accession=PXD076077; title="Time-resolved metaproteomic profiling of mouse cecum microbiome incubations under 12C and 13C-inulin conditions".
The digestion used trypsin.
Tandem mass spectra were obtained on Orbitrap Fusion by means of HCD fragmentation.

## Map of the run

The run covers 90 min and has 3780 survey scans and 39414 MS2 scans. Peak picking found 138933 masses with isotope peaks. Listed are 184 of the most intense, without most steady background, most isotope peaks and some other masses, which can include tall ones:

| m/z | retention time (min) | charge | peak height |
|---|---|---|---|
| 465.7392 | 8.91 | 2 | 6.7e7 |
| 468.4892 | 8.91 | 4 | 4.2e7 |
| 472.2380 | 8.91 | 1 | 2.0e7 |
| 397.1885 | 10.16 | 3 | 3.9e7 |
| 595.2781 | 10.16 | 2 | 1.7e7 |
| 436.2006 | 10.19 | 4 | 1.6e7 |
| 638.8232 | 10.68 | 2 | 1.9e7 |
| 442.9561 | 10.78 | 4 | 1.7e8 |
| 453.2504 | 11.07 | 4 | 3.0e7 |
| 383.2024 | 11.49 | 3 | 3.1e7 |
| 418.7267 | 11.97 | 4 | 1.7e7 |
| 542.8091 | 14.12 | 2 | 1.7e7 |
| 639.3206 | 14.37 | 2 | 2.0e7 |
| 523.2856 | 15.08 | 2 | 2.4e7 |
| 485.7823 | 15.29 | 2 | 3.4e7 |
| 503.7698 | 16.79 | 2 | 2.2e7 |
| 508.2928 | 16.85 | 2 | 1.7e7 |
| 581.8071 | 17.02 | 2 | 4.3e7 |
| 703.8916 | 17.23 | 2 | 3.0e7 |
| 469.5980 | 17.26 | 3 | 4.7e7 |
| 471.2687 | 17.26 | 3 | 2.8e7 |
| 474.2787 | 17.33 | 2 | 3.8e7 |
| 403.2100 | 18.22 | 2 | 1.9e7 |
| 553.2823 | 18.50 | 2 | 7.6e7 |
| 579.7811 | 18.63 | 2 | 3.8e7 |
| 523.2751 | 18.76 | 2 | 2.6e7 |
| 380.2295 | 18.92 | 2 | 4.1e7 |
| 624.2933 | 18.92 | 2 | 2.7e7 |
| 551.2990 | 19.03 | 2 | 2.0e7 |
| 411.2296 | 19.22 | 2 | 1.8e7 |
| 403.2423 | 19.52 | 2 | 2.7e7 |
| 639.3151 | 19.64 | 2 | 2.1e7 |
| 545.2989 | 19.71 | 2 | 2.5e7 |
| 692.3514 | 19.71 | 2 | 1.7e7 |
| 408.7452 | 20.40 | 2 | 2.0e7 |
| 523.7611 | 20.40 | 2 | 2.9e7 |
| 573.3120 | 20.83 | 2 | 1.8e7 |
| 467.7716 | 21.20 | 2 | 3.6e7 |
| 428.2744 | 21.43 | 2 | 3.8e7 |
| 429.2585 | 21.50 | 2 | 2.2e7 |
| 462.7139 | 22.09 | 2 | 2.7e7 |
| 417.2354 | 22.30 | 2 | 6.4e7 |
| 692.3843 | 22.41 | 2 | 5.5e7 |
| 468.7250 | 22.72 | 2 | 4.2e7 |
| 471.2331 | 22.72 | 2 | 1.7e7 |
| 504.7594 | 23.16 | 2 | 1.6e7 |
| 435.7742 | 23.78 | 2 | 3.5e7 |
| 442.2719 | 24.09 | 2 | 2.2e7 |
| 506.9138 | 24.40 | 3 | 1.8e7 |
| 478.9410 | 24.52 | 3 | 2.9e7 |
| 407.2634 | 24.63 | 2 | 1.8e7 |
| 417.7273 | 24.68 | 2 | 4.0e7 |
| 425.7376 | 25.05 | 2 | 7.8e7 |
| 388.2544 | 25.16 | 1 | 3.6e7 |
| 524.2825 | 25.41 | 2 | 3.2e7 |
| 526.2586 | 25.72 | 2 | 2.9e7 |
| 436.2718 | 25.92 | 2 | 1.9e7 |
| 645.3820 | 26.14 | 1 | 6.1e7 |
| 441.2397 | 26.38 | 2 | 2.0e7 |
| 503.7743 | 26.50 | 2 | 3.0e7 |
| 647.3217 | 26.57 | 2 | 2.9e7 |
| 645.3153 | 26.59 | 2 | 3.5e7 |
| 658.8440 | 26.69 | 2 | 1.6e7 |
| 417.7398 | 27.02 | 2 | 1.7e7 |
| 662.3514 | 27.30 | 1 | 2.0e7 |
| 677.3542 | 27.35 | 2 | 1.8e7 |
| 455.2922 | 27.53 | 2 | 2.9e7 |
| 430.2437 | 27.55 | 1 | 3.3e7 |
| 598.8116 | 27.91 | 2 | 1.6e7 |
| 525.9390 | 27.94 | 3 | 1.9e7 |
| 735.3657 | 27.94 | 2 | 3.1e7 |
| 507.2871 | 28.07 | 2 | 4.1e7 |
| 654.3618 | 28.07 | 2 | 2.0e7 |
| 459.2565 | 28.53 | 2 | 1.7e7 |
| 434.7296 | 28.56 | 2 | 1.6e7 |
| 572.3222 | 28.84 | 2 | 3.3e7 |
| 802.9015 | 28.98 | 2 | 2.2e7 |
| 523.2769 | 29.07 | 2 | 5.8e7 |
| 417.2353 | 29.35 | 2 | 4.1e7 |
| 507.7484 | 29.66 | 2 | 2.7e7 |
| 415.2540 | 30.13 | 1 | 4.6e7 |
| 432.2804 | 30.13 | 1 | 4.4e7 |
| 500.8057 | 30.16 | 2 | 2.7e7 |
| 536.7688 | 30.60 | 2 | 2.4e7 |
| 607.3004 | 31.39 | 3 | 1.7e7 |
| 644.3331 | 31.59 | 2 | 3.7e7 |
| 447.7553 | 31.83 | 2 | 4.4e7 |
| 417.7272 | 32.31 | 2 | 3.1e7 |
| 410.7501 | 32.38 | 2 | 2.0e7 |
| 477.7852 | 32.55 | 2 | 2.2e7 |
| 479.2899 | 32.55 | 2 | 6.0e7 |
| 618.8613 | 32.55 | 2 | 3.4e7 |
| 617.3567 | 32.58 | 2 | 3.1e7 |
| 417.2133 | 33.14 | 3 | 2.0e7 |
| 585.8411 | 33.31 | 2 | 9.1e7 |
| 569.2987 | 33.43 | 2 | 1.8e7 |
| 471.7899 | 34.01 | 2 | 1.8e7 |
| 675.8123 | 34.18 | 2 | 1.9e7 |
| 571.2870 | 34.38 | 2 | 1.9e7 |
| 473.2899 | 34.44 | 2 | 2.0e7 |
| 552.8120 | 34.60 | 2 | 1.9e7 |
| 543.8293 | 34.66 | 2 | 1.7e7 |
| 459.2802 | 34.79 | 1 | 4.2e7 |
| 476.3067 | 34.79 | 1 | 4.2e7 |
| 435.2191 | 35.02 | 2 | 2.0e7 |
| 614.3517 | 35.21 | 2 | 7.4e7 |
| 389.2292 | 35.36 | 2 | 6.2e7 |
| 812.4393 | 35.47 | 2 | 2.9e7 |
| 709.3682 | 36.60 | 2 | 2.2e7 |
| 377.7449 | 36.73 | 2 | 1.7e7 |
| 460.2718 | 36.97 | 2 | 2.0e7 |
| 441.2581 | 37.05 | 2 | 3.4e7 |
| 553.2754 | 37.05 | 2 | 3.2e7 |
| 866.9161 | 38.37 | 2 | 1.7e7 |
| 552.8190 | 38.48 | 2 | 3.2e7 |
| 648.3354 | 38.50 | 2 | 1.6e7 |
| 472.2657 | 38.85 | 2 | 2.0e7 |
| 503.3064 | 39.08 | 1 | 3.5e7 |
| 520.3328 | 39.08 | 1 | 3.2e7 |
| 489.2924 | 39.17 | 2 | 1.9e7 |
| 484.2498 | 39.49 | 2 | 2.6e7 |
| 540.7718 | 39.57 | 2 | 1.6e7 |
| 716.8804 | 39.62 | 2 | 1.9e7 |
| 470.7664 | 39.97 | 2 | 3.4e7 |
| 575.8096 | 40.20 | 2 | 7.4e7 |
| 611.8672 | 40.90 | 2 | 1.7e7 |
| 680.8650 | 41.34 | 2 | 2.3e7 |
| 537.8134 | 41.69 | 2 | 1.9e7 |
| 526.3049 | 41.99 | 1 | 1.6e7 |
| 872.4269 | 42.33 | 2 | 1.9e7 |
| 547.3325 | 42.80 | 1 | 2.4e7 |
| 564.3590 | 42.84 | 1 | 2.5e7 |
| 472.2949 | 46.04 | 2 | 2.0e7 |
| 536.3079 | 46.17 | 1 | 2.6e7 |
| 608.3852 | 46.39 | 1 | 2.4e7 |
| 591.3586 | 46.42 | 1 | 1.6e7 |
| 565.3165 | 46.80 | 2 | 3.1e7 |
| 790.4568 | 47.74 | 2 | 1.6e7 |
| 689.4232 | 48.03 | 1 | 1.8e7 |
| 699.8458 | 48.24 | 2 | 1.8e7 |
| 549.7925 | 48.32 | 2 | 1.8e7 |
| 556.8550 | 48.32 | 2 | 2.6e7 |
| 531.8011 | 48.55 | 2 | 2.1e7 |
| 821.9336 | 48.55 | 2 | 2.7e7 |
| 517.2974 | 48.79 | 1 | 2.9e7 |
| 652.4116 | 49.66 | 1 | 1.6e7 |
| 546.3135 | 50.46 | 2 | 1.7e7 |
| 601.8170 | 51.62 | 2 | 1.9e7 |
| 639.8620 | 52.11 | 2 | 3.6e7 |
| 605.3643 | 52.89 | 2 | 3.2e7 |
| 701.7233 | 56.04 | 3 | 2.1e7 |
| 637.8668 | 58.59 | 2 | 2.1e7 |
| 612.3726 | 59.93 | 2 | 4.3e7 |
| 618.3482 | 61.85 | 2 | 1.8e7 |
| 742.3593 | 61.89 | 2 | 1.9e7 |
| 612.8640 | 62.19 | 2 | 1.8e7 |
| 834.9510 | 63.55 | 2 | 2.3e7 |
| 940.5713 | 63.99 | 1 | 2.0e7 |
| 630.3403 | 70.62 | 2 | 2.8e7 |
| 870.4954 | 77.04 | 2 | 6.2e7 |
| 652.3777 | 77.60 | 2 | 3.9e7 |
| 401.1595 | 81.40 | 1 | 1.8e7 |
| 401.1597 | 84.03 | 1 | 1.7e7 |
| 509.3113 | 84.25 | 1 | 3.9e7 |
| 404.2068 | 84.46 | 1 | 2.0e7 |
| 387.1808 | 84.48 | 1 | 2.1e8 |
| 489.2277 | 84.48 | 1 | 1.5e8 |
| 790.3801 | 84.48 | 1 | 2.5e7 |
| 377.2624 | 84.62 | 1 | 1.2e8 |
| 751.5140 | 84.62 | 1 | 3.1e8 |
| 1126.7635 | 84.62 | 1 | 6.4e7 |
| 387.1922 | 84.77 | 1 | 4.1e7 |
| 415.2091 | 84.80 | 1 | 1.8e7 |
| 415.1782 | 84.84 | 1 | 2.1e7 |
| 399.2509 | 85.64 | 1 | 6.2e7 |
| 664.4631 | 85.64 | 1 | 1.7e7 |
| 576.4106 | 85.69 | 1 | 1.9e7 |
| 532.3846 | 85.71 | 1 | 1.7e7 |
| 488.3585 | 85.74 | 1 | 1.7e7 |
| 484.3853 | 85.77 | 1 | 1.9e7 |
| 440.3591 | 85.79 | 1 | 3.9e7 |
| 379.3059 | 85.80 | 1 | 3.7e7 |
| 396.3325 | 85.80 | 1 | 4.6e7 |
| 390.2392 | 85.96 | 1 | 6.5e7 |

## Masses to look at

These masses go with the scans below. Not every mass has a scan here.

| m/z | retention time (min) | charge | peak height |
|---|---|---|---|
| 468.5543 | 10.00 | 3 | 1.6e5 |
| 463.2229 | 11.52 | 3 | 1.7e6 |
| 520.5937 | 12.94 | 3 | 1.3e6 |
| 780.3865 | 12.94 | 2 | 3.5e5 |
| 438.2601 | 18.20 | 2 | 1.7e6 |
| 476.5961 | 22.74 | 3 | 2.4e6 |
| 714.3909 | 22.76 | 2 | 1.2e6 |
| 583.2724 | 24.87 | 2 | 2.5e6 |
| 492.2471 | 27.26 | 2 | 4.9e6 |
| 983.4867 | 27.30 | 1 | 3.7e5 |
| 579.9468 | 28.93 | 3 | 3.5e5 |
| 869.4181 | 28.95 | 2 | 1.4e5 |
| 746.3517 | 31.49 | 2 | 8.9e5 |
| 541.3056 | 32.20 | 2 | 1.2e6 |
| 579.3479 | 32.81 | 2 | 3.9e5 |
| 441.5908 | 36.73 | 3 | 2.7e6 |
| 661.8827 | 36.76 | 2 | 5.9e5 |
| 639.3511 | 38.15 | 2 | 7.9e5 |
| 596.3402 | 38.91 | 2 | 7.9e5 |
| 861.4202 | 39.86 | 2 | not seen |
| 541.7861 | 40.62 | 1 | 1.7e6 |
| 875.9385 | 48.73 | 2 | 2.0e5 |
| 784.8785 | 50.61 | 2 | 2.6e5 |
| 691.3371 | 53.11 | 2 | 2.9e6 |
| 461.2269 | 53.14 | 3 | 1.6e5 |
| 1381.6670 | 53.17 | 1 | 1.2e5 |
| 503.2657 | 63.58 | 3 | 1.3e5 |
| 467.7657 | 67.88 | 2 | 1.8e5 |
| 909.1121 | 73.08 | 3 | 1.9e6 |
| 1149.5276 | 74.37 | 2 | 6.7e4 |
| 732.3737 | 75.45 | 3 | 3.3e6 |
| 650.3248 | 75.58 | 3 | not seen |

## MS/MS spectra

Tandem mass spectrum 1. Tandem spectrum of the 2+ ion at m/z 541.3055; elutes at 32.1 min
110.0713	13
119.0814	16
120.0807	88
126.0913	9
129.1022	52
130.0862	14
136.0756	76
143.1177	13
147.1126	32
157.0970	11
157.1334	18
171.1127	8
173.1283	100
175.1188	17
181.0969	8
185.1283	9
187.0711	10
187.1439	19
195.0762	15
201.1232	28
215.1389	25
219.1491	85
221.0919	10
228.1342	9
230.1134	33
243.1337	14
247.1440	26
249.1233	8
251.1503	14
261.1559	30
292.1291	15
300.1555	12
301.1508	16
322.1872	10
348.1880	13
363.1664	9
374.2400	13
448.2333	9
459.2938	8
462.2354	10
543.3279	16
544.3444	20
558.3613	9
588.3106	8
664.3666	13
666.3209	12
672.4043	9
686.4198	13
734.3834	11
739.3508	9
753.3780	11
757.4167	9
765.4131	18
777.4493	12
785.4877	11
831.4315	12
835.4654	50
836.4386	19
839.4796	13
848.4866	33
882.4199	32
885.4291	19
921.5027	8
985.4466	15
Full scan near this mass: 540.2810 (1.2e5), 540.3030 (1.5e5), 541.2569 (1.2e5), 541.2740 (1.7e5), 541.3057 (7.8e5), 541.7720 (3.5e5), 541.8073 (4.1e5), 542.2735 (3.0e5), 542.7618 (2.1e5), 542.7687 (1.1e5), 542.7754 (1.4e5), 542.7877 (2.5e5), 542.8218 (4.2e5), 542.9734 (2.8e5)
Peak labels: F immonium = 120.0807 | y1-H2O = 129.1022 | y1-NH3 = 130.0862 | Y immonium = 136.0756 | y1 = 147.1126 | a2 = 219.1491 | b2 = 247.1440 | y2 = 261.1559 | internal-YQA = 363.1664 | y3 = 374.2400 | internal-VYQA = 462.2354 | y5 = 544.3444 | y6 = 672.4043 | y7 = 835.4654
Proposed sequence: FVYQAVINK
Certainty: 90%

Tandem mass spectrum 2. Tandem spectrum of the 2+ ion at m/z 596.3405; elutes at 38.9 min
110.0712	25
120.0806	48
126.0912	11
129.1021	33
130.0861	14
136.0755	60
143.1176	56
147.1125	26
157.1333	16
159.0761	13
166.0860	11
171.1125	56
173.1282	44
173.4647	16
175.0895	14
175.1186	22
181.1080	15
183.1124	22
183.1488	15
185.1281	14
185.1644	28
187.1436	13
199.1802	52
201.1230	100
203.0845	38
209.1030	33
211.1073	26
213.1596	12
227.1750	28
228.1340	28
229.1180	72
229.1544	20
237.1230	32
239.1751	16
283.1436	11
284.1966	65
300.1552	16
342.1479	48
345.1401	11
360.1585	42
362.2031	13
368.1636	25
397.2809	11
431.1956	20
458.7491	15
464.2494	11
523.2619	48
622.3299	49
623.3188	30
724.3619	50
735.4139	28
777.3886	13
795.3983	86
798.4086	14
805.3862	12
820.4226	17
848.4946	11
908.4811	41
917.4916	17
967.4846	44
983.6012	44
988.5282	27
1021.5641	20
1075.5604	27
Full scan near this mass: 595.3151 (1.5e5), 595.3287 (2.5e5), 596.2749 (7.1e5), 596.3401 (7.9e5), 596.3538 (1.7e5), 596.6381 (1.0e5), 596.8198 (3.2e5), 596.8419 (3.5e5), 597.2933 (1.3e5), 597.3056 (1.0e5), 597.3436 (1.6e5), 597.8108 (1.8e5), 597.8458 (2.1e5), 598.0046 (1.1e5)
Peak labels: F immonium = 120.0806 | y1-H2O = 129.1021 | y1-NH3 = 130.0861 | a2 = 143.1176 | y1 = 147.1125 | b2 = 171.1125 | b3 = 284.1966 | y4 = 362.2031 | b4 = 397.2809 | y7 = 623.3188 | y8 = 724.3619 | y9-H2O = 777.3886 | y9 = 795.3983 | y10 = 908.4811 | y11 = 1021.5641
Proposed sequence: AVLLATGGFGASK
Certainty: 50%
Alternatives: AVILATGGFGASK [50%]

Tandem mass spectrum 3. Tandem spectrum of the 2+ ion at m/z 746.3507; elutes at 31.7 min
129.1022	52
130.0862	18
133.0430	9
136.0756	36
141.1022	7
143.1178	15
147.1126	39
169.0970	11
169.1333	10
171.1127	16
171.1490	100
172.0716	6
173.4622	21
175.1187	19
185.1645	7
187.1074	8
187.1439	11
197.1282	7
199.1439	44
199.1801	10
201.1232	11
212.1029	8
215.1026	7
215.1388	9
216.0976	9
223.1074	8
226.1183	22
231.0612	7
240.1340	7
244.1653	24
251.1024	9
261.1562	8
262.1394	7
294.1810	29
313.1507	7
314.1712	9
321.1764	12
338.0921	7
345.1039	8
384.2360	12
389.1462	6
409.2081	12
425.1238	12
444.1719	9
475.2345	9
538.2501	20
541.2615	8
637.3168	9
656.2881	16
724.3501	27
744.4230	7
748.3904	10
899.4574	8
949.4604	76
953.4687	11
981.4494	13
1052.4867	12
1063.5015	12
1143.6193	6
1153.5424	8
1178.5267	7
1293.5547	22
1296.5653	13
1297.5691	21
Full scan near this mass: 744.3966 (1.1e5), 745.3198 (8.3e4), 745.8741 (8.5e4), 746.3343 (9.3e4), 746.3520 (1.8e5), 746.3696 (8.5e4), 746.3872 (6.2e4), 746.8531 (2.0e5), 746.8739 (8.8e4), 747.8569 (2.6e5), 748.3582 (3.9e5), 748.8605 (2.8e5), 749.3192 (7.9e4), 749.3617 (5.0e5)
Peak labels: y1-H2O = 129.1022 | y1-NH3 = 130.0862 | y1 = 147.1126 | internal-SV-H2O = 169.0970 | a2 = 171.1490 | internal-SV = 187.1074 | b2 = 199.1439 | internal-NP = 212.1029 | internal-VD = 215.1026 | internal-QS = 216.0976 | internal-PQ = 226.1183 | internal-DD = 231.0612 | y2 = 294.1810 | internal-PQS = 313.1507 | b3 = 314.1712 | internal-DDN = 345.1039 | y3 = 409.2081 | internal-VDDN = 444.1719 | y8^2 = 475.2345 | y4 = 538.2501 | internal-PQSVE = 541.2615 | y5 = 637.3168 | internal-PQSVED = 656.2881 | y6 = 724.3501 | y8 = 949.4604 | y9 = 1063.5015 | y10 = 1178.5267 | y11 = 1293.5547
Proposed sequence: VVDDNPQSVEDFK
Certainty: 99%

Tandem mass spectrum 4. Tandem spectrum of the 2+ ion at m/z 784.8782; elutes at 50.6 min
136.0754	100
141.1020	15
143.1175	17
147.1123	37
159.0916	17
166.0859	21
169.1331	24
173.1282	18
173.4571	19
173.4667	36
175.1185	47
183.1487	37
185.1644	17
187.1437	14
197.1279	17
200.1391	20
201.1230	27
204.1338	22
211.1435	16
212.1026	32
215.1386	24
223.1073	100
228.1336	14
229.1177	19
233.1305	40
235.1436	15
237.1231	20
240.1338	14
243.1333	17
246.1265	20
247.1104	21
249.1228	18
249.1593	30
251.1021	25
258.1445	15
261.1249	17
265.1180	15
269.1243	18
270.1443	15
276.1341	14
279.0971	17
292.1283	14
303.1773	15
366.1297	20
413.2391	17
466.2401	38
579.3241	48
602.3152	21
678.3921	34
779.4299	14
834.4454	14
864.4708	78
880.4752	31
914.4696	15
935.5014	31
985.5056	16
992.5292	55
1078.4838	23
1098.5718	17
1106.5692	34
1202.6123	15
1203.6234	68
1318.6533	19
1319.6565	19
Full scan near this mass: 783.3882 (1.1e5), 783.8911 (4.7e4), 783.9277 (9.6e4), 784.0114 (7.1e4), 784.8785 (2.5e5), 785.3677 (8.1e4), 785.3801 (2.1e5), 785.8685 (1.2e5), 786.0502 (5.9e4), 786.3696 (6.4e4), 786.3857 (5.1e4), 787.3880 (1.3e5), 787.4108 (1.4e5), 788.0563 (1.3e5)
Peak labels: Y immonium = 136.0754 | W immonium = 159.0916 | y1 = 175.1185 | internal-PN = 212.1026 | a2 = 223.1073 | b2 = 251.1021 | internal-PNG = 269.1243 | internal-YD = 279.0971 | internal-YQ = 292.1283 | y2 = 303.1773 | b3 = 366.1297 | y3 = 466.2401 | y4 = 579.3241 | y10^2 = 602.3152 | y5 = 678.3921 | y6 = 864.4708 | y7 = 935.5014 | y8 = 992.5292 | y9 = 1106.5692 | y10 = 1203.6234 | y11 = 1318.6533 | y11+i = 1319.6565
Proposed sequence: SYDPNGAWVLYQR
Certainty: 99%

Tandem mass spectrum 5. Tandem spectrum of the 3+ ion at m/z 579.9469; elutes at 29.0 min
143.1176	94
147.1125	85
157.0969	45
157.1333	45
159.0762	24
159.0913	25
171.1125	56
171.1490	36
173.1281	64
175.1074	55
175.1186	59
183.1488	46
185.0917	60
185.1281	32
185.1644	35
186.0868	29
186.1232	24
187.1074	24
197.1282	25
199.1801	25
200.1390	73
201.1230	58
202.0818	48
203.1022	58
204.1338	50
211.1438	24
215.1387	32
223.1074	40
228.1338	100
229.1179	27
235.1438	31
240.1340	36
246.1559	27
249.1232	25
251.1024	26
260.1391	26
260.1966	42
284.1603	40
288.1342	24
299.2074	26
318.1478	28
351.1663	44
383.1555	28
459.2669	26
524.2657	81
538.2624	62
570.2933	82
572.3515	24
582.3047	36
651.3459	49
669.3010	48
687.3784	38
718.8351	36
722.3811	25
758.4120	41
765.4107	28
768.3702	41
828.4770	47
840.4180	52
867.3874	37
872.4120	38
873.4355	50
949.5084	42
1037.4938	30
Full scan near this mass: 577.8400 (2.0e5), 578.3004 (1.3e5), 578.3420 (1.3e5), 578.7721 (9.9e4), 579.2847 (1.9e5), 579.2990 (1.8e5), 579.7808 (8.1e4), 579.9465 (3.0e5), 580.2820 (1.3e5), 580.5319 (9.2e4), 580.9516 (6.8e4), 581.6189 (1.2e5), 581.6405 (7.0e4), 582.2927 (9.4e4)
Peak labels: y1 = 147.1125 | W immonium = 159.0913 | a2 = 175.1074 | b2-H2O = 185.0917 | b2 = 203.1022 | b3-H2O = 284.1603 | y11^2 = 669.3010 | y12^2 = 718.8351 | y13^2 = 768.3702 | y8 = 867.3874
Proposed sequence: TTVVFWHGM[+15.9949]TGTQEK
Certainty: 90%
Probably co-isolated: QGVDADINGLR/2 at m/z 579.30, with y1 = 175.1186 | b2 = 186.0868 | y4 = 459.2669 | y5 = 572.3515 | y6 = 687.3784 | y7 = 758.4120

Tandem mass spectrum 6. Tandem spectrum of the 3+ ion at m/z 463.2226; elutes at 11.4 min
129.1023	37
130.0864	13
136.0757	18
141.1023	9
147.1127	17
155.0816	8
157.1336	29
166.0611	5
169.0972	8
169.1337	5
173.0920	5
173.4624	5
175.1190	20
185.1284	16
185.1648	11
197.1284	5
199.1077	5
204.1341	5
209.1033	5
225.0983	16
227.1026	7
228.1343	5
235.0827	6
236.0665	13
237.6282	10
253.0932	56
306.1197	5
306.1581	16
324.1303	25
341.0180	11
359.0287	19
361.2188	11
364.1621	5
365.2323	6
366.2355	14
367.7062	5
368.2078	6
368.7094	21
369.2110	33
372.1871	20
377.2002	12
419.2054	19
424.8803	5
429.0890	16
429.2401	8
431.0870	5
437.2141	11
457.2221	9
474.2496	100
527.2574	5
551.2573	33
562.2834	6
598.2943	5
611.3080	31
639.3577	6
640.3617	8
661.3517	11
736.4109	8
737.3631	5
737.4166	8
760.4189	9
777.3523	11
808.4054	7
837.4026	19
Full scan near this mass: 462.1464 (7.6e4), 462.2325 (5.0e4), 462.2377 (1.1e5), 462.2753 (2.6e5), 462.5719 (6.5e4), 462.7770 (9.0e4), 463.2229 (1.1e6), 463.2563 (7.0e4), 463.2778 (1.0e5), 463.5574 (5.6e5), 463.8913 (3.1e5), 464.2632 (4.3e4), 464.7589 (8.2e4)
Peak labels: internal-PA-CO = 141.1023 | internal-AL-CO = 157.1336 | internal-PA = 169.0972 | y1 = 175.1190 | internal-AL = 185.1284 | internal-PE-CO = 199.1077 | internal-HA = 209.1033 | a2 = 225.0983 | internal-PE = 227.1026 | internal-LN = 228.1343 | b2-H2O = 235.0827 | y4^2 = 237.6282 | b2 = 253.0932 | b3-H2O = 306.1197 | y2 = 306.1581 | b3 = 324.1303 | internal-PEH = 364.1621 | y3 = 377.2002 | y7^2 = 419.2054 | y11^3 = 424.8803 | b4 = 437.2141 | prec-H2O^3 = 457.2221 | y4 = 474.2496 | b5 = 551.2573 | y5 = 611.3080 | b7 = 777.3523 | y7 = 837.4026
Proposed sequence: DHALNPEHPAMR
Certainty: 99%

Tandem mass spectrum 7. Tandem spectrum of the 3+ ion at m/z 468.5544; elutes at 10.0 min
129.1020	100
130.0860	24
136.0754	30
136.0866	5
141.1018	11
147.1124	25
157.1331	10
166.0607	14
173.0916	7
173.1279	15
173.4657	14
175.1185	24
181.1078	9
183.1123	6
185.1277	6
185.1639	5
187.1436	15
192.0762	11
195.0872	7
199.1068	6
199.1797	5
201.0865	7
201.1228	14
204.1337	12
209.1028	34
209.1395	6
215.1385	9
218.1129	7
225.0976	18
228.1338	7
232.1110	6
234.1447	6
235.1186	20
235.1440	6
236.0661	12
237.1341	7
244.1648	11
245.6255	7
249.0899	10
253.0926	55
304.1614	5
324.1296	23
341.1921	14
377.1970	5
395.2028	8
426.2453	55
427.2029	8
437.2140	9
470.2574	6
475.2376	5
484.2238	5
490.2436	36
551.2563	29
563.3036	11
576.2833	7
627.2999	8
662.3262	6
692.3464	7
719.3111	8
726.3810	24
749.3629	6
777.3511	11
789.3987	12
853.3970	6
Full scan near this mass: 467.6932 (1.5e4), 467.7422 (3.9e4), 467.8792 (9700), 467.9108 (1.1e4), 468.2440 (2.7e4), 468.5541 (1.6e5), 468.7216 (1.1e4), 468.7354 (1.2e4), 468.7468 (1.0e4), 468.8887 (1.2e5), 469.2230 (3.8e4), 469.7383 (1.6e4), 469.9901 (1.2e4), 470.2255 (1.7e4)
Compared with scan 6, the neutral mass is about 16.00 Da heavier. Shared peaks include that scan's b2, b3, b4, b5, b7 and y1. Moved by the same mass, divided by the ion's charge: scan 6's y4 to 490.2436, y4^2 to 245.6255, y5 to 627.2999, y7 to 853.3970, y7^2 to 427.2029.
Peak labels: y1 = 175.1185 | a2 = 225.0976 | y4^2 = 245.6255 | b2 = 253.0926 | b3 = 324.1296 | y7-CH4SO^2 = 395.2028 | y4-CH4SO = 426.2453 | y7^2 = 427.2029 | b4 = 437.2140 | y8^2 = 484.2238 | y4 = 490.2436 | b5 = 551.2563 | y5-CH4SO = 563.3036 | y10^2 = 576.2833 | y5 = 627.2999 | y6-CH4SO = 692.3464 | b7 = 777.3511 | y7-CH4SO = 789.3987 | y7 = 853.3970
Proposed sequence: DHALNPEHPAM[+15.9949]R
Certainty: 98%

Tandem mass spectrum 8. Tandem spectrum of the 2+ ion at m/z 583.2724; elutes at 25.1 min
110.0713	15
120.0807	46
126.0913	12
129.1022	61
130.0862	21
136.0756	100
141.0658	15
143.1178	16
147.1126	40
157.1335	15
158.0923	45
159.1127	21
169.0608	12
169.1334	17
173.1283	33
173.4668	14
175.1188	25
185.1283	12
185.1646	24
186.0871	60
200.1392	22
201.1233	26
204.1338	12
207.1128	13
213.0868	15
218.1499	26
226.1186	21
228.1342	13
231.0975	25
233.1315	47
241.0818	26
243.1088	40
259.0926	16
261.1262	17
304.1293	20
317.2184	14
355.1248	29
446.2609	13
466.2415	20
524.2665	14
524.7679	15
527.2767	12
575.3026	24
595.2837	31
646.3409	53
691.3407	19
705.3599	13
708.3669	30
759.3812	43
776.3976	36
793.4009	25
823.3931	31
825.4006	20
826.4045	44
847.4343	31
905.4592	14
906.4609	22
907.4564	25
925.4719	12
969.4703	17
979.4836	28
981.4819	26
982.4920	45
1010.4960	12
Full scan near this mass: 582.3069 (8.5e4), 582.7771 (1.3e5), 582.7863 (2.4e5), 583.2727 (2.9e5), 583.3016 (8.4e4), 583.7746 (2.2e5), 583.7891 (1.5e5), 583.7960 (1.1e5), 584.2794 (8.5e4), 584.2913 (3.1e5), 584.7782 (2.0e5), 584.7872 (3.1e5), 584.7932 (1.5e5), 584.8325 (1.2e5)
Peak labels: F immonium = 120.0807 | y1-H2O = 129.1022 | y1-NH3 = 130.0862 | y1 = 147.1126 | y2-H2O = 200.1392 | y2-NH3 = 201.1233 | y2 = 218.1499 | a2 = 231.0975 | b2-H2O = 241.0818 | b2 = 259.0926 | y3 = 317.2184 | b3-H2O = 355.1248 | y4 = 446.2609 | y5 = 575.3026 | y6 = 646.3409 | y8 = 907.4564
Proposed sequence: EENFAEEVAK
Certainty: 99%

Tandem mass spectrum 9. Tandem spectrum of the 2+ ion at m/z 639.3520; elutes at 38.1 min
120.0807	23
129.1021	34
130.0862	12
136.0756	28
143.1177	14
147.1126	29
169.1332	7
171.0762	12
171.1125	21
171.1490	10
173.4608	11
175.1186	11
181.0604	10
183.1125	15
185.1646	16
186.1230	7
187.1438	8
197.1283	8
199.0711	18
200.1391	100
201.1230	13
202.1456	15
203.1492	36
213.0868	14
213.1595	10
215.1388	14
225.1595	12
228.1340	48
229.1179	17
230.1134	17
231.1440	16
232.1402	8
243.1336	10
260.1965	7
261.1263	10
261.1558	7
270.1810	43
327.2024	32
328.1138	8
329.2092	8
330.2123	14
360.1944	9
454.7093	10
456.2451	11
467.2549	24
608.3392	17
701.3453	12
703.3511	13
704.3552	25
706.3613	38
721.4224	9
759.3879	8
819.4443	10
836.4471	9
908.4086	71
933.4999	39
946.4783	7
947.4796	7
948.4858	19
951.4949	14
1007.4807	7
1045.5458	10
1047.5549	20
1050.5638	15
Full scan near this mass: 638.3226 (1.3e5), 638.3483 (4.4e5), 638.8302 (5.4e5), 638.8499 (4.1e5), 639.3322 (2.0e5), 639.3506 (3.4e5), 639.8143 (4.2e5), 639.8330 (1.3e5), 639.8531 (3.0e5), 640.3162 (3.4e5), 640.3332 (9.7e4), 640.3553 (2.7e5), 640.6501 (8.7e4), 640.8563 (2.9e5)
Peak labels: F immonium = 120.0807 | y1 = 175.1186 | a2 = 215.1388 | b2 = 243.1336 | b4 = 456.2451 | b8 = 947.4796
Proposed sequence: ELVNSFKERR
Certainty: 50%

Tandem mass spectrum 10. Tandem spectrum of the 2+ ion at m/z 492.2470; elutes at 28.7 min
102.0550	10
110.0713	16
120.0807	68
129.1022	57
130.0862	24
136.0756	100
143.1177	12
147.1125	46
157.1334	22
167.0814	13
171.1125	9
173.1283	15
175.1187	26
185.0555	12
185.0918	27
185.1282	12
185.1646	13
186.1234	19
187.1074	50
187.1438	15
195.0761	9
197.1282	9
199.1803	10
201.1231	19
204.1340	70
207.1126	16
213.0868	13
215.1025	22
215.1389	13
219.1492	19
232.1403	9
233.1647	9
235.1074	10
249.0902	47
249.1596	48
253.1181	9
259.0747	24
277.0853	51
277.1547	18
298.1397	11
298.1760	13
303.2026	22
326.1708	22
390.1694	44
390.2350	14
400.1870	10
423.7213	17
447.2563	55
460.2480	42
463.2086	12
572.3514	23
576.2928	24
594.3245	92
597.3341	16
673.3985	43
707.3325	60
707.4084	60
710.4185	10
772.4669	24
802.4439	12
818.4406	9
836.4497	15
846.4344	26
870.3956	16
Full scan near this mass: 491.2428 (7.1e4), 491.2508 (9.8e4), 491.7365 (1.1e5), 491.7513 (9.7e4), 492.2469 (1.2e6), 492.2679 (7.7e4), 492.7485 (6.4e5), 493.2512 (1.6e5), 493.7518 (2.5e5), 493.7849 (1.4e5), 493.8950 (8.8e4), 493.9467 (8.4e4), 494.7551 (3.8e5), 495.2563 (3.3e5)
Peak labels: E immonium = 102.0550 | F immonium = 120.0807 | y1-H2O = 129.1022 | y1-NH3 = 130.0862 | y1 = 147.1125 | y2-H2O = 186.1234 | y2-NH3 = 187.1074 | y2 = 204.1340 | b2-CH4SO = 213.0868 | a2 = 249.0902 | b2-H2O = 259.0747 | b2 = 277.0853 | y3 = 303.2026 | b3-CH4SO = 326.1708 | b3 = 390.1694 | y4 = 390.2350 | y5 = 447.2563 | prec-CH4SO^2 = 460.2480 | y6 = 594.3245 | y7 = 707.4084 | y8-H2O = 818.4406 | y8 = 836.4497
Proposed sequence: M[+15.9949]ELFGSVGK
Certainty: 99%

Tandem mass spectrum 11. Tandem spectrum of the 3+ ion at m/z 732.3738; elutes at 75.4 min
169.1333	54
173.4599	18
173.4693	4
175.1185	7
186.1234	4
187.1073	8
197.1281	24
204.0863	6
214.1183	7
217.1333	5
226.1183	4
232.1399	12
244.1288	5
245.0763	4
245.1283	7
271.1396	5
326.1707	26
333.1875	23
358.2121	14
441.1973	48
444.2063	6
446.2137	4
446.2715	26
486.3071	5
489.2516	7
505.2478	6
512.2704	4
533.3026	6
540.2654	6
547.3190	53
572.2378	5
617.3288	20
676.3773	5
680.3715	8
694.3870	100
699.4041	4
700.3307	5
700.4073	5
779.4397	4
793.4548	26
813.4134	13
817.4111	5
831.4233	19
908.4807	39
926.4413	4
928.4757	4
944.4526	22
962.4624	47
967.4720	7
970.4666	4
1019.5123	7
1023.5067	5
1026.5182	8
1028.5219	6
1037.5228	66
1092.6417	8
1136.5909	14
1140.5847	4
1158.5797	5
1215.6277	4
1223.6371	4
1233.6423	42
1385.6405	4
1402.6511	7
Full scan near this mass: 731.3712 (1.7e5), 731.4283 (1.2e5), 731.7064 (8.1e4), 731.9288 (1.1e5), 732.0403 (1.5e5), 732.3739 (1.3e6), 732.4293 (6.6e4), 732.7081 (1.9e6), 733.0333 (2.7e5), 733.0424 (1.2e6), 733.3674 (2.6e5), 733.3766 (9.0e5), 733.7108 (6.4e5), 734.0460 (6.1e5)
Peak labels: y1 = 175.1185 | a2 = 187.1073 | y2 = 232.1399 | y3 = 333.1875 | b4-NH3 = 441.1973 | y4 = 446.2715 | internal-FLMP = 489.2516 | internal-P[+15.9949]FLM = 505.2478 | y5 = 533.3026 | y11^2 = 617.3288 | y6 = 680.3715 | b6-H2O = 700.3307 | y7 = 779.4397 | b7-H2O = 813.4134 | b7 = 831.4233 | b8-H2O = 944.4526 | b8 = 962.4624 | y9 = 1023.5067 | y10 = 1136.5909 | y11-H2O = 1215.6277 | y11 = 1233.6423
Proposed sequence: DVDKP[+15.9949]FLMPIEDVFSITGR
Certainty: 90%
Alternatives: DVDKPFLM[+15.9949]PIEDVFSITGR [5%]

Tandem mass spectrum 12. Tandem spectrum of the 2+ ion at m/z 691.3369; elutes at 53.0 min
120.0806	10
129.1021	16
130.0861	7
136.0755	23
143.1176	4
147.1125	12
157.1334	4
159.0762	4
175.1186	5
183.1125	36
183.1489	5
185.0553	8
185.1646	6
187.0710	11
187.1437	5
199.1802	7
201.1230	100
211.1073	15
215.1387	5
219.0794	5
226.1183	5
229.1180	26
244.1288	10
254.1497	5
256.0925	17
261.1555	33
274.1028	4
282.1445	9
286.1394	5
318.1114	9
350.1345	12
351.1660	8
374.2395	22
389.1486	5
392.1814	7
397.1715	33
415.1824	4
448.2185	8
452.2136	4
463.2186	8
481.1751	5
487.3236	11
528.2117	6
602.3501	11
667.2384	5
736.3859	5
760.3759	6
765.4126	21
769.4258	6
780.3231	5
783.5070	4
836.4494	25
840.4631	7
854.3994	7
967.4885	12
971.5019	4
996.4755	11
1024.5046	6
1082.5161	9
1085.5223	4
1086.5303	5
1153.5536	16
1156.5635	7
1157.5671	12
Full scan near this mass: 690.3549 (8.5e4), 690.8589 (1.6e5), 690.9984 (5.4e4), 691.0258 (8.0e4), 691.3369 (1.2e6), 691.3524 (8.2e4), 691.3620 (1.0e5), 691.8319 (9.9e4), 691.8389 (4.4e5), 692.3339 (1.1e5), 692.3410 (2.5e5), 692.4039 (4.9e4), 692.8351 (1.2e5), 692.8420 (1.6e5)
Peak labels: y1-H2O = 129.1021 | y1-NH3 = 130.0861 | Y immonium = 136.0755 | y1 = 147.1125 | internal-AD-CO = 159.0762 | internal-AD = 187.0710 | a2 = 201.1230 | b2-H2O = 211.1073 | b2 = 229.1180 | y2-NH3 = 244.1288 | y2 = 261.1555 | b3-H2O = 282.1445 | internal-VAD = 286.1394 | internal-ADM = 318.1114 | internal-AYD = 350.1345 | y3 = 374.2395 | internal-ADMA = 389.1486 | internal-YDI = 392.1814 | b4-H2O = 397.1715 | b4 = 415.1824 | internal-AYDI = 463.2186 | internal-DMAY = 481.1751 | y4 = 487.3236 | b5-H2O = 528.2117 | y5 = 602.3501 | y6 = 765.4126 | b7 = 780.3231 | y7 = 836.4494 | y8 = 967.4885 | y9 = 1082.5161 | y10 = 1153.5536
Proposed sequence: EVADMAYDIINK
Certainty: 99%

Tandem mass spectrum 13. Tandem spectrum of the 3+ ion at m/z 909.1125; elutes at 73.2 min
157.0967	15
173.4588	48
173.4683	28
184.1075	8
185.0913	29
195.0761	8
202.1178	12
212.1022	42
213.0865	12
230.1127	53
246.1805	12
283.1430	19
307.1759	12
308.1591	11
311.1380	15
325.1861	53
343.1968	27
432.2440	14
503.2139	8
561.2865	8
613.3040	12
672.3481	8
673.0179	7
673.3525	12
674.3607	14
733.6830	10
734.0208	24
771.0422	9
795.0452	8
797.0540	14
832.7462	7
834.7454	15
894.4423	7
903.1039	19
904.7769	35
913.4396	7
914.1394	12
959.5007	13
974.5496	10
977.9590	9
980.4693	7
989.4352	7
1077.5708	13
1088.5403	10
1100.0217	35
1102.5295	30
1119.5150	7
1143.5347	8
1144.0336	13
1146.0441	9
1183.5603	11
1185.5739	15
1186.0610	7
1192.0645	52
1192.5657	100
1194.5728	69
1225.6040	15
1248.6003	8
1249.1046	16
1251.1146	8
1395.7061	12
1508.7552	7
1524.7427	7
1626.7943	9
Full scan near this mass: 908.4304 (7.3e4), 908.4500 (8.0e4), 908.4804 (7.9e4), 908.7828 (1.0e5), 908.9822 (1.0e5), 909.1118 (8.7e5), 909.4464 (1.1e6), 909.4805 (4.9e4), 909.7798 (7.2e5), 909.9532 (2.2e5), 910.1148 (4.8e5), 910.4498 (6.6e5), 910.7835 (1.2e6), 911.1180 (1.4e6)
Peak labels: internal-PS-CO = 157.0967 | internal-PS = 185.0913 | a2 = 202.1178 | b2-H2O = 212.1022 | b2-NH3 = 213.0865 | b2 = 230.1127 | y2 = 246.1805 | b3-H2O = 325.1861 | b3 = 343.1968 | y4 = 432.2440 | internal-PFEE = 503.2139 | y5 = 561.2865 | y11^2 = 613.3040 | y22^3 = 795.0452 | prec-H2O^3 = 903.1039 | y17^2 = 913.4396 | y9 = 959.5007 | y18^2 = 977.9590 | y10 = 1088.5403 | y20^2 = 1100.0217 | y21^2 = 1143.5347 | y21^2+i = 1144.0336 | b11-H2O = 1183.5603 | y22^2 = 1192.0645 | y22^2+i = 1192.5657 | y11 = 1225.6040 | y23^2 = 1248.6003 | y23^2+i = 1249.1046 | y13 = 1395.7061 | y14 = 1524.7427
Proposed sequence: QTLPSPFEEATEGLHEGDIIEGEVK
Certainty: 99%

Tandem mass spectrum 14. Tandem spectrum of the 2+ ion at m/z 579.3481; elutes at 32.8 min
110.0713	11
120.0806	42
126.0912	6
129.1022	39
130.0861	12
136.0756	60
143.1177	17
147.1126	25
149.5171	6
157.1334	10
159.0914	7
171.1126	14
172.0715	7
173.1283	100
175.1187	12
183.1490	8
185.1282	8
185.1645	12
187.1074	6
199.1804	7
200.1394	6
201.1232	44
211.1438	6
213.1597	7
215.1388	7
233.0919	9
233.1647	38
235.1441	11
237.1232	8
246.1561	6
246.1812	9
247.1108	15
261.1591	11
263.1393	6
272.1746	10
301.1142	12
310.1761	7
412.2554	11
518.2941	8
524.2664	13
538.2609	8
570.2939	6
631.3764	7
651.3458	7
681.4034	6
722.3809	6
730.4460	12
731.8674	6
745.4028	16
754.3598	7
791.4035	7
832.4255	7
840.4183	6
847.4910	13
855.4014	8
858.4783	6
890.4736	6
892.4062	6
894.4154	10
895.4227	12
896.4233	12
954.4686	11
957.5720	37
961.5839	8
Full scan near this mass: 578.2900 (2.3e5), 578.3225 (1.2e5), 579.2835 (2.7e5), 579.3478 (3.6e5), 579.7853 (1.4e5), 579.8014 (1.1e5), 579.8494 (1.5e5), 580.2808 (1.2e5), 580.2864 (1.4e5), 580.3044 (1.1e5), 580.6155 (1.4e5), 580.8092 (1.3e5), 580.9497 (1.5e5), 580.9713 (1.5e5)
Peak labels: y1-H2O = 129.1022 | y1-NH3 = 130.0861 | y1 = 147.1126 | a2 = 173.1283 | b2 = 201.1232 | y2 = 246.1812 | y5 = 518.2941 | y6 = 631.3764 | y7 = 730.4460 | y10 = 957.5720
Proposed sequence: TVGGIVLASNVK
Certainty: 99%

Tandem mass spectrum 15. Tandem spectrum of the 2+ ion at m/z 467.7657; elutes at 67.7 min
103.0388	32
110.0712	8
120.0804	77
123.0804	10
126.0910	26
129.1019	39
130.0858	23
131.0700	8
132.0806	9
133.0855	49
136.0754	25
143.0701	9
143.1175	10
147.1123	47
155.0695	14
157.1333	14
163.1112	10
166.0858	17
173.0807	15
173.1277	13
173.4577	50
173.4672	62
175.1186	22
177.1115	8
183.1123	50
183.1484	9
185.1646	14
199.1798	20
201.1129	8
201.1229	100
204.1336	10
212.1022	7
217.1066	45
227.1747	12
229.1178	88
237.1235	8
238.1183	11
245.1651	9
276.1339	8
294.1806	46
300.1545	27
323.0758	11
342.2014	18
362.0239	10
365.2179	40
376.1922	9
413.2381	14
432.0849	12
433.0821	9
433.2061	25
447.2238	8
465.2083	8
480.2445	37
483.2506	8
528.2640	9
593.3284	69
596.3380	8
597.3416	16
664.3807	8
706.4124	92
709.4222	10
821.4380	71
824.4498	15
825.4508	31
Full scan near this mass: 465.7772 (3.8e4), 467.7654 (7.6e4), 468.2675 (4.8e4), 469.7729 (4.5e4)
Peak labels: F immonium = 120.0804 | y1-H2O = 129.1019 | y1-NH3 = 130.0858 | y1 = 147.1123 | internal-IL-CO = 199.1798 | a2 = 201.1229 | internal-IL = 227.1747 | b2 = 229.1178 | y2 = 294.1806 | internal-LDA = 300.1545 | b3 = 342.2014 | y3 = 365.2179 | internal-ILDA = 413.2381 | internal-LDAF = 447.2238 | y4 = 480.2445 | y5 = 593.3284 | y6 = 706.4124 | y7 = 821.4380
Proposed sequence: LDILDAFK
Certainty: 99%

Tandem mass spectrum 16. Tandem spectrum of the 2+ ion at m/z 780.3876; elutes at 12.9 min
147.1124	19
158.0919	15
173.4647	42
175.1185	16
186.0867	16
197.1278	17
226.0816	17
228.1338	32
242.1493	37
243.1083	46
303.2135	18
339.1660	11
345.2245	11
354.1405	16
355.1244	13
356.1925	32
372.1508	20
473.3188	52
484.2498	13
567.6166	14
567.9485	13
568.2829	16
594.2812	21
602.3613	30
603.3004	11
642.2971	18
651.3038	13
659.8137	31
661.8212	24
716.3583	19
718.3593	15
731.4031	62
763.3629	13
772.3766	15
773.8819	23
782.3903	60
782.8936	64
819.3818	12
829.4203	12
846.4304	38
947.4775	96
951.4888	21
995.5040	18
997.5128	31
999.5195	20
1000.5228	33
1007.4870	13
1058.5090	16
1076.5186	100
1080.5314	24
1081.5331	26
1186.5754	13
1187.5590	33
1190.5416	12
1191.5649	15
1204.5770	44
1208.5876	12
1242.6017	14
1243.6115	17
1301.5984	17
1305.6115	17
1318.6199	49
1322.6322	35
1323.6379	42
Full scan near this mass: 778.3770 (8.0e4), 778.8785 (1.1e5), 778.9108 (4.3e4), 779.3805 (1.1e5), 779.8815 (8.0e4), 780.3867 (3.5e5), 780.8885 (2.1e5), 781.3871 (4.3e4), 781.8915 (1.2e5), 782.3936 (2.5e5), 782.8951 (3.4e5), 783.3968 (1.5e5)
Peak labels: y1 = 147.1124 | internal-IN = 228.1338 | b3 = 242.1493 | internal-NQ = 243.1083 | y2 = 303.2135 | b4-NH3 = 339.1660 | internal-NQE-H2O = 354.1405 | b4 = 356.1925 | internal-NQE = 372.1508 | y4 = 473.3188 | b5 = 484.2498 | y10-NH3^2 = 594.2812 | y5 = 602.3613 | y11-NH3^2 = 651.3038 | y11^2 = 659.8137 | y12^2 = 716.3583 | y6 = 731.4031 | y7 = 846.4304 | y8 = 947.4775 | y9-H2O = 1058.5090 | y9 = 1076.5186 | y10-H2O = 1186.5754 | y10-NH3 = 1187.5590 | y10 = 1204.5770 | y11-NH3 = 1301.5984 | y11 = 1318.6199
Proposed sequence: GAINQETDEEGLRK
Certainty: 99%

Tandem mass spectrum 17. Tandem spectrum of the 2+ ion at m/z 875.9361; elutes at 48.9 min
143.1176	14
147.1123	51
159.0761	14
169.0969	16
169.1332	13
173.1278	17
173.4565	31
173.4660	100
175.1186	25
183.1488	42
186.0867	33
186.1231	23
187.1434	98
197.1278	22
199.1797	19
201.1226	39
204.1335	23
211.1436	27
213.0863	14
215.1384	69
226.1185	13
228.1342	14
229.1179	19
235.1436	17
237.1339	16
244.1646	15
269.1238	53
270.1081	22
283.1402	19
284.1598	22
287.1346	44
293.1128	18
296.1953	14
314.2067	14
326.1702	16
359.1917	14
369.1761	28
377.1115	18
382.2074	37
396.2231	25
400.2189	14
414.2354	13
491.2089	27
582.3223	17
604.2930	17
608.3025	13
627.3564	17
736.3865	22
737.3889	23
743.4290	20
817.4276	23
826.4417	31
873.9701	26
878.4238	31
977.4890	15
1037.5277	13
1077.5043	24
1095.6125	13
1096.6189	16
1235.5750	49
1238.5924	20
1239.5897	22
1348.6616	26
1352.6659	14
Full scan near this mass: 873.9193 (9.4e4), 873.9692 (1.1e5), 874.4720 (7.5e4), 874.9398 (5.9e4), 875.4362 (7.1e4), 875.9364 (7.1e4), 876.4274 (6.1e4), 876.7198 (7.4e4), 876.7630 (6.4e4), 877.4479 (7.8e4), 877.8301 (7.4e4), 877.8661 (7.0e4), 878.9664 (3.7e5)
Peak labels: y1 = 147.1123 | b2 = 186.0867 | internal-LGG = 228.1342 | b3-H2O = 269.1238 | b3-NH3 = 270.1081 | b3 = 287.1346 | internal-IIS-H2O = 296.1953 | internal-IIS = 314.2067 | internal-ISAS = 359.1917 | b4-H2O = 382.2074 | b4 = 400.2189 | y5 = 491.2089 | b6-H2O = 582.3223 | y6 = 604.2930 | y11 = 1077.5043 | y13 = 1235.5750 | y14 = 1348.6616
Proposed sequence: GQTIISASGDTLLGGDDK with an M+3 precursor
Certainty: 90%

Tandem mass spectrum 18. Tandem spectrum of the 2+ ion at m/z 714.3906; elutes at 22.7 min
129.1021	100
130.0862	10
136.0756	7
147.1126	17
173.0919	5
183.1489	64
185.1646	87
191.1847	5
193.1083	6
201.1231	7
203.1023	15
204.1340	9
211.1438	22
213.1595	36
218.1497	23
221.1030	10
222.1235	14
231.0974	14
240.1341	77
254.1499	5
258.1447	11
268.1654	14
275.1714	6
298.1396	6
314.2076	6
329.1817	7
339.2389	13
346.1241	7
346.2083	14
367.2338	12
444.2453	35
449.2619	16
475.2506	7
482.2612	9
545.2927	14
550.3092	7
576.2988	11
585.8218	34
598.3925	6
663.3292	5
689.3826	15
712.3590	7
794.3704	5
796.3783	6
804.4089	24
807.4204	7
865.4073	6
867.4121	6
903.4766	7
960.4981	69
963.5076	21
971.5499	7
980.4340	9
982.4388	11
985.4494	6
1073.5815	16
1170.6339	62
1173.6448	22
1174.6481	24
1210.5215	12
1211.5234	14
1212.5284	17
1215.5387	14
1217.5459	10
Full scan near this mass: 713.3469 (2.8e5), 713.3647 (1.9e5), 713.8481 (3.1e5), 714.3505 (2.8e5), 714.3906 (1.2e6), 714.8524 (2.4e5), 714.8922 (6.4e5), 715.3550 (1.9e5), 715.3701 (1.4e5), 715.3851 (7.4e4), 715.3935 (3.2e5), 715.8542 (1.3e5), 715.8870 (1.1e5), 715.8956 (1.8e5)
Peak labels: y1-H2O = 129.1021 | y1-NH3 = 130.0862 | y1 = 147.1126 | y2-NH3 = 201.1231 | y2 = 218.1497 | b2-H2O = 240.1341 | b2 = 258.1447 | internal-PIG = 268.1654 | y3-NH3 = 329.1817 | internal-KPI = 339.2389 | y3 = 346.2083 | internal-PIGV = 367.2338 | y4 = 475.2506 | internal-PIGVD = 482.2612 | y5 = 576.2988 | y11^2 = 585.8218 | y6 = 689.3826 | y7 = 804.4089 | y8 = 903.4766 | y9 = 960.4981 | y10 = 1073.5815 | y11 = 1170.6339
Proposed sequence: EKPIGVDLTEQAK
Certainty: 99%

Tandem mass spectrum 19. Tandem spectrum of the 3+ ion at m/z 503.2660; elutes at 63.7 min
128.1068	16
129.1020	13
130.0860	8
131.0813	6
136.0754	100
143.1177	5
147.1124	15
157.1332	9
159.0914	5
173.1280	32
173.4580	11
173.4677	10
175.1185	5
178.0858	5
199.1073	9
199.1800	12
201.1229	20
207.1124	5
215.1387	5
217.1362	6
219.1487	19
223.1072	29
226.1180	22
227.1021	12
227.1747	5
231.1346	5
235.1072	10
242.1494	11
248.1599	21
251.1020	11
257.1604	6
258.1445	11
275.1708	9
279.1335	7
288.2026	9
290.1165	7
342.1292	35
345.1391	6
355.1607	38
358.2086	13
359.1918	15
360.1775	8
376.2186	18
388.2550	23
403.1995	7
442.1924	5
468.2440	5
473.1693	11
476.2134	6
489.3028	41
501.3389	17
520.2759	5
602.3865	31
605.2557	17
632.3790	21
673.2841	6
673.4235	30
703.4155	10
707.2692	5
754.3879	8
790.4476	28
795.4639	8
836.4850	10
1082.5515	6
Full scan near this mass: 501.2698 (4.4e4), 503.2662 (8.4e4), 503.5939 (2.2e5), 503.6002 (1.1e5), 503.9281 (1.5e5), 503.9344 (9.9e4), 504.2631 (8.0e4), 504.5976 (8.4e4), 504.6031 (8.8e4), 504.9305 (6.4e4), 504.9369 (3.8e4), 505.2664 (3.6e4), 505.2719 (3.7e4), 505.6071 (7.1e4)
Peak labels: y1-H2O = 129.1020 | y1-NH3 = 130.0860 | Y immonium = 136.0754 | y1 = 147.1124 | a2 = 223.1072 | b2 = 251.1020 | y2-H2O = 257.1604 | y2-NH3 = 258.1445 | y2 = 275.1708 | internal-SAM = 290.1165 | internal-PQE = 355.1607 | y3 = 388.2550 | internal-ISAM = 403.1995 | internal-SPQE = 442.1924 | internal-PQEI = 468.2440 | b4 = 476.2134 | y4 = 501.3389 | b5 = 605.2557 | y5 = 632.3790 | y6 = 703.4155 | y7 = 790.4476
Proposed sequence: YSPQEISAMILQK
Certainty: 99%

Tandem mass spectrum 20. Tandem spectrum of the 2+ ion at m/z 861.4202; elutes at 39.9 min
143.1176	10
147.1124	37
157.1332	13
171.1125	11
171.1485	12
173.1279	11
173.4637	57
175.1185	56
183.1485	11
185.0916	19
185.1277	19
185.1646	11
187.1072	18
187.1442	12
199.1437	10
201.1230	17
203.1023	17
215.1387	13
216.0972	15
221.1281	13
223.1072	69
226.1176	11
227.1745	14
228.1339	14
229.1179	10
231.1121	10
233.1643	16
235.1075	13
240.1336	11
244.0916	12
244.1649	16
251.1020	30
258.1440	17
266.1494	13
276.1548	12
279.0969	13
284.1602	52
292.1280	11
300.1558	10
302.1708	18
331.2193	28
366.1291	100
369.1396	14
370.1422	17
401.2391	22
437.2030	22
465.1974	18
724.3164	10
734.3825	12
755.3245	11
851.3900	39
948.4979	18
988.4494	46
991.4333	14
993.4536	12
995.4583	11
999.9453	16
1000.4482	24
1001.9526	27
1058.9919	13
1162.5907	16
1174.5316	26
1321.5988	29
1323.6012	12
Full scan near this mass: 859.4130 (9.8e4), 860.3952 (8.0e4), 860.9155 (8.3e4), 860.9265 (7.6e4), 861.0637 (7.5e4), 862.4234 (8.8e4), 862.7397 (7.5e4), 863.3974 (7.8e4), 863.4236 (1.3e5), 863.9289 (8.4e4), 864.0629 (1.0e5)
Compared with scan 5, this peptide measures about 15.99 Da lighter. Recurring here: scan 5's b2 and y1. Shifted by that mass: scan 5's y8 to 851.3900.
Peak labels: y1 = 147.1124 | b2-H2O = 185.0916 | b2 = 203.1023 | y2-H2O = 258.1440 | y2 = 276.1548 | b3-H2O = 284.1602 | b3 = 302.1708 | b4 = 401.2391 | b6 = 734.3825 | y8 = 851.3900 | y9 = 988.4494 | y10 = 1174.5316 | y11 = 1321.5988
Proposed sequence: TTVVFWHGMTGTQEK
Certainty: 99%

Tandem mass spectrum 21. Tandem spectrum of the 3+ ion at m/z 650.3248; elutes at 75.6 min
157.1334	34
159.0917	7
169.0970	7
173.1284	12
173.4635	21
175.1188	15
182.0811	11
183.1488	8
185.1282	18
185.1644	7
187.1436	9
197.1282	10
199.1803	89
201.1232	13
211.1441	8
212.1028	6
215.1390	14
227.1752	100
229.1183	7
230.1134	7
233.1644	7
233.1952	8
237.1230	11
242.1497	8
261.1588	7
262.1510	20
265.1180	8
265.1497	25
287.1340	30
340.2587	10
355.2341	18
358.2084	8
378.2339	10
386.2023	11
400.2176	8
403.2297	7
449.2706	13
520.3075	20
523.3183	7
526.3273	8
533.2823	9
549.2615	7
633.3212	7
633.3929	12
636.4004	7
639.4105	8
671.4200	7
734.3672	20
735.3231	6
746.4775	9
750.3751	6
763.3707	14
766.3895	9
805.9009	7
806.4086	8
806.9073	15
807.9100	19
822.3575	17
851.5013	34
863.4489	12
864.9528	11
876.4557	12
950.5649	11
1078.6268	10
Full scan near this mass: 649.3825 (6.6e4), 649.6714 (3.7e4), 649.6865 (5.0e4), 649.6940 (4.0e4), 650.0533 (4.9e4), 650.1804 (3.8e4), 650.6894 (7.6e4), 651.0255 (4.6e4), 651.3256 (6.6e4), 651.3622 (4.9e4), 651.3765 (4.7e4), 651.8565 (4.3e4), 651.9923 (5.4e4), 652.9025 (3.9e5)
Peak labels: no assignments
Proposed sequence: unknown

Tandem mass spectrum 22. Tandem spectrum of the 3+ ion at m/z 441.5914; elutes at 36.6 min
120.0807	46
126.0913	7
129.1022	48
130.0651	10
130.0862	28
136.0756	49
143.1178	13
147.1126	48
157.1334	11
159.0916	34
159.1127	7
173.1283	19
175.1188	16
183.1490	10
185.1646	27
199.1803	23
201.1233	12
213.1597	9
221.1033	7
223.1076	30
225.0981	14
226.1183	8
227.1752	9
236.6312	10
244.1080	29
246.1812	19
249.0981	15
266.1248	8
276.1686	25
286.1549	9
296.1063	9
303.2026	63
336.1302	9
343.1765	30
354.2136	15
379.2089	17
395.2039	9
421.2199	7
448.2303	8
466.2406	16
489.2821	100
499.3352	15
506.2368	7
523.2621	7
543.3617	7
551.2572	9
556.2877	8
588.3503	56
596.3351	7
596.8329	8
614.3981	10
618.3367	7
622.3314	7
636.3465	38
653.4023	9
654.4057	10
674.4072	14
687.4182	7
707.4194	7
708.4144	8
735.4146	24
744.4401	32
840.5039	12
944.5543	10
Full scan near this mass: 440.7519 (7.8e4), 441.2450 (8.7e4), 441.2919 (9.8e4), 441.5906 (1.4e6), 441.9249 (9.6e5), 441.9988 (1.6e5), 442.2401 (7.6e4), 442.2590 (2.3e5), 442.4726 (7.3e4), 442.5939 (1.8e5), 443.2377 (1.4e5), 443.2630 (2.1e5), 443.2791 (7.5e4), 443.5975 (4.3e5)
Peak labels: y1-H2O = 129.1022 | y1-NH3 = 130.0862 | y1 = 147.1126 | W immonium = 159.0916 | internal-SL-CO = 173.1283 | internal-SL = 201.1233 | internal-HS = 225.0981 | y4-NH3^2 = 236.6312 | internal-WG = 244.1080 | y2 = 246.1812 | internal-QH = 266.1248 | internal-VW = 286.1549 | y3 = 303.2026 | internal-VWG = 343.1765 | b3 = 379.2089 | internal-HSLG = 395.2039 | b4-H2O = 448.2303 | b4 = 466.2406 | y4 = 489.2821 | y5 = 588.3503 | y11-H2O^2 = 596.3351 | y11-NH3^2 = 596.8329 | b6-H2O = 618.3367 | b6 = 636.3465 | y6 = 687.4182 | a7 = 707.4194 | b7 = 735.4146 | y7 = 744.4401 | y8-NH3 = 840.5039 | y9 = 944.5543
Proposed sequence: IQHSLGVVWGVK
Certainty: 99%

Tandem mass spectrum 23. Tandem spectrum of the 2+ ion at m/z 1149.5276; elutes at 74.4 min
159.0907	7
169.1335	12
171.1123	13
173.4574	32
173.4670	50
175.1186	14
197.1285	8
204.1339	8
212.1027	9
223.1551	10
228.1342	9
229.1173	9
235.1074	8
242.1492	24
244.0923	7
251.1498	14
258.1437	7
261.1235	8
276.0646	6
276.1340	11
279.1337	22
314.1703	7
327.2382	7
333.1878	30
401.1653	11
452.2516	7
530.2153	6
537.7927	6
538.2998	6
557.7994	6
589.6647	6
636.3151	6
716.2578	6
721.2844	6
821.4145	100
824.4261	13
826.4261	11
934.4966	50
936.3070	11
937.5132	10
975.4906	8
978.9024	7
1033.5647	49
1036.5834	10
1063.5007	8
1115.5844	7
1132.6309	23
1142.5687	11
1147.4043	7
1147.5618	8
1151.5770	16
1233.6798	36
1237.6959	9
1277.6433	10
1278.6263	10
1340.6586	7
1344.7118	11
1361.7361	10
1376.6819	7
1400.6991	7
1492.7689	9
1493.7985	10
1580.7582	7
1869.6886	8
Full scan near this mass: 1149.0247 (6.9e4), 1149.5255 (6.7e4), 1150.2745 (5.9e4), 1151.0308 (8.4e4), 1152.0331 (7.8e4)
Peak labels: internal-GL = 171.1123 | y1 = 175.1186 | internal-LD = 229.1173 | a3 = 258.1437 | internal-PY = 261.1235 | internal-DC[+57.0215] = 276.0646 | y3 = 333.1878 | b4 = 401.1653 | y7 = 821.4145 | y8 = 934.4966 | b8 = 936.3070 | y9 = 1033.5647 | y10 = 1132.6309 | b10-H2O = 1147.4043 | y11 = 1233.6798 | y12-NH3 = 1344.7118 | y12 = 1361.7361 | y13 = 1492.7689
Proposed sequence: DGLDEDC[+57.0215]MQTVVLPYIDSAR with an M+1 precursor
Certainty: 99%

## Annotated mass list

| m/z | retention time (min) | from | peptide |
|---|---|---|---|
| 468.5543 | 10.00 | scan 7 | DHALNPEHPAM[+15.9949]R |
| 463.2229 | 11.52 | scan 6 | DHALNPEHPAMR |
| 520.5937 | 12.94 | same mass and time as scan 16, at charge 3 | GAINQETDEEGLRK |
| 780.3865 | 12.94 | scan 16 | GAINQETDEEGLRK |
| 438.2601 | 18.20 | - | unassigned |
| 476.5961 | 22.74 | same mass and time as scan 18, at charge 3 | EKPIGVDLTEQAK |
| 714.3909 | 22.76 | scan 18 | EKPIGVDLTEQAK |
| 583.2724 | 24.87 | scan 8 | EENFAEEVAK |
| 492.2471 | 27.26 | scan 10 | M[+15.9949]ELFGSVGK |
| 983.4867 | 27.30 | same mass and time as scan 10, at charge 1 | M[+15.9949]ELFGSVGK |
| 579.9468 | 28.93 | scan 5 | TTVVFWHGM[+15.9949]TGTQEK |
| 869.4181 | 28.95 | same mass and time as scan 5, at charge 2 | TTVVFWHGM[+15.9949]TGTQEK |
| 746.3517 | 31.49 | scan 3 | VVDDNPQSVEDFK |
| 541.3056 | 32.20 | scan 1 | FVYQAVINK |
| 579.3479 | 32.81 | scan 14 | TVGGIVLASNVK |
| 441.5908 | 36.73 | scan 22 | IQHSLGVVWGVK |
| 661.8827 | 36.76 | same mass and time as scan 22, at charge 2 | IQHSLGVVWGVK |
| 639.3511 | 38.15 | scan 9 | ELVNSFKERR (only a guess) |
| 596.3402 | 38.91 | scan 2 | AVLLATGGFGASK (I or L uncertain) |
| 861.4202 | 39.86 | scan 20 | TTVVFWHGMTGTQEK |
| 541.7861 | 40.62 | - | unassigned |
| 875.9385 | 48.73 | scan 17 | GQTIISASGDTLLGGDDK with an M+3 precursor |
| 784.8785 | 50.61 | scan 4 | SYDPNGAWVLYQR |
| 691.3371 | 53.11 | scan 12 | EVADMAYDIINK |
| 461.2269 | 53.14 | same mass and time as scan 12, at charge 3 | EVADMAYDIINK |
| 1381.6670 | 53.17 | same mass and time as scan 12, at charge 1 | EVADMAYDIINK |
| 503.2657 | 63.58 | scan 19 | YSPQEISAMILQK |
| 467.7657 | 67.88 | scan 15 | LDILDAFK |
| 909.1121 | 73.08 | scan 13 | QTLPSPFEEATEGLHEGDIIEGEVK |
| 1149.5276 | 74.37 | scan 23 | DGLDEDC[+57.0215]MQTVVLPYIDSAR with an M+1 precursor |
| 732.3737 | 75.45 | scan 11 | DVDKP[+15.9949]FLMPIEDVFSITGR (site uncertain) |
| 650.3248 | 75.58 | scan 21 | unassigned |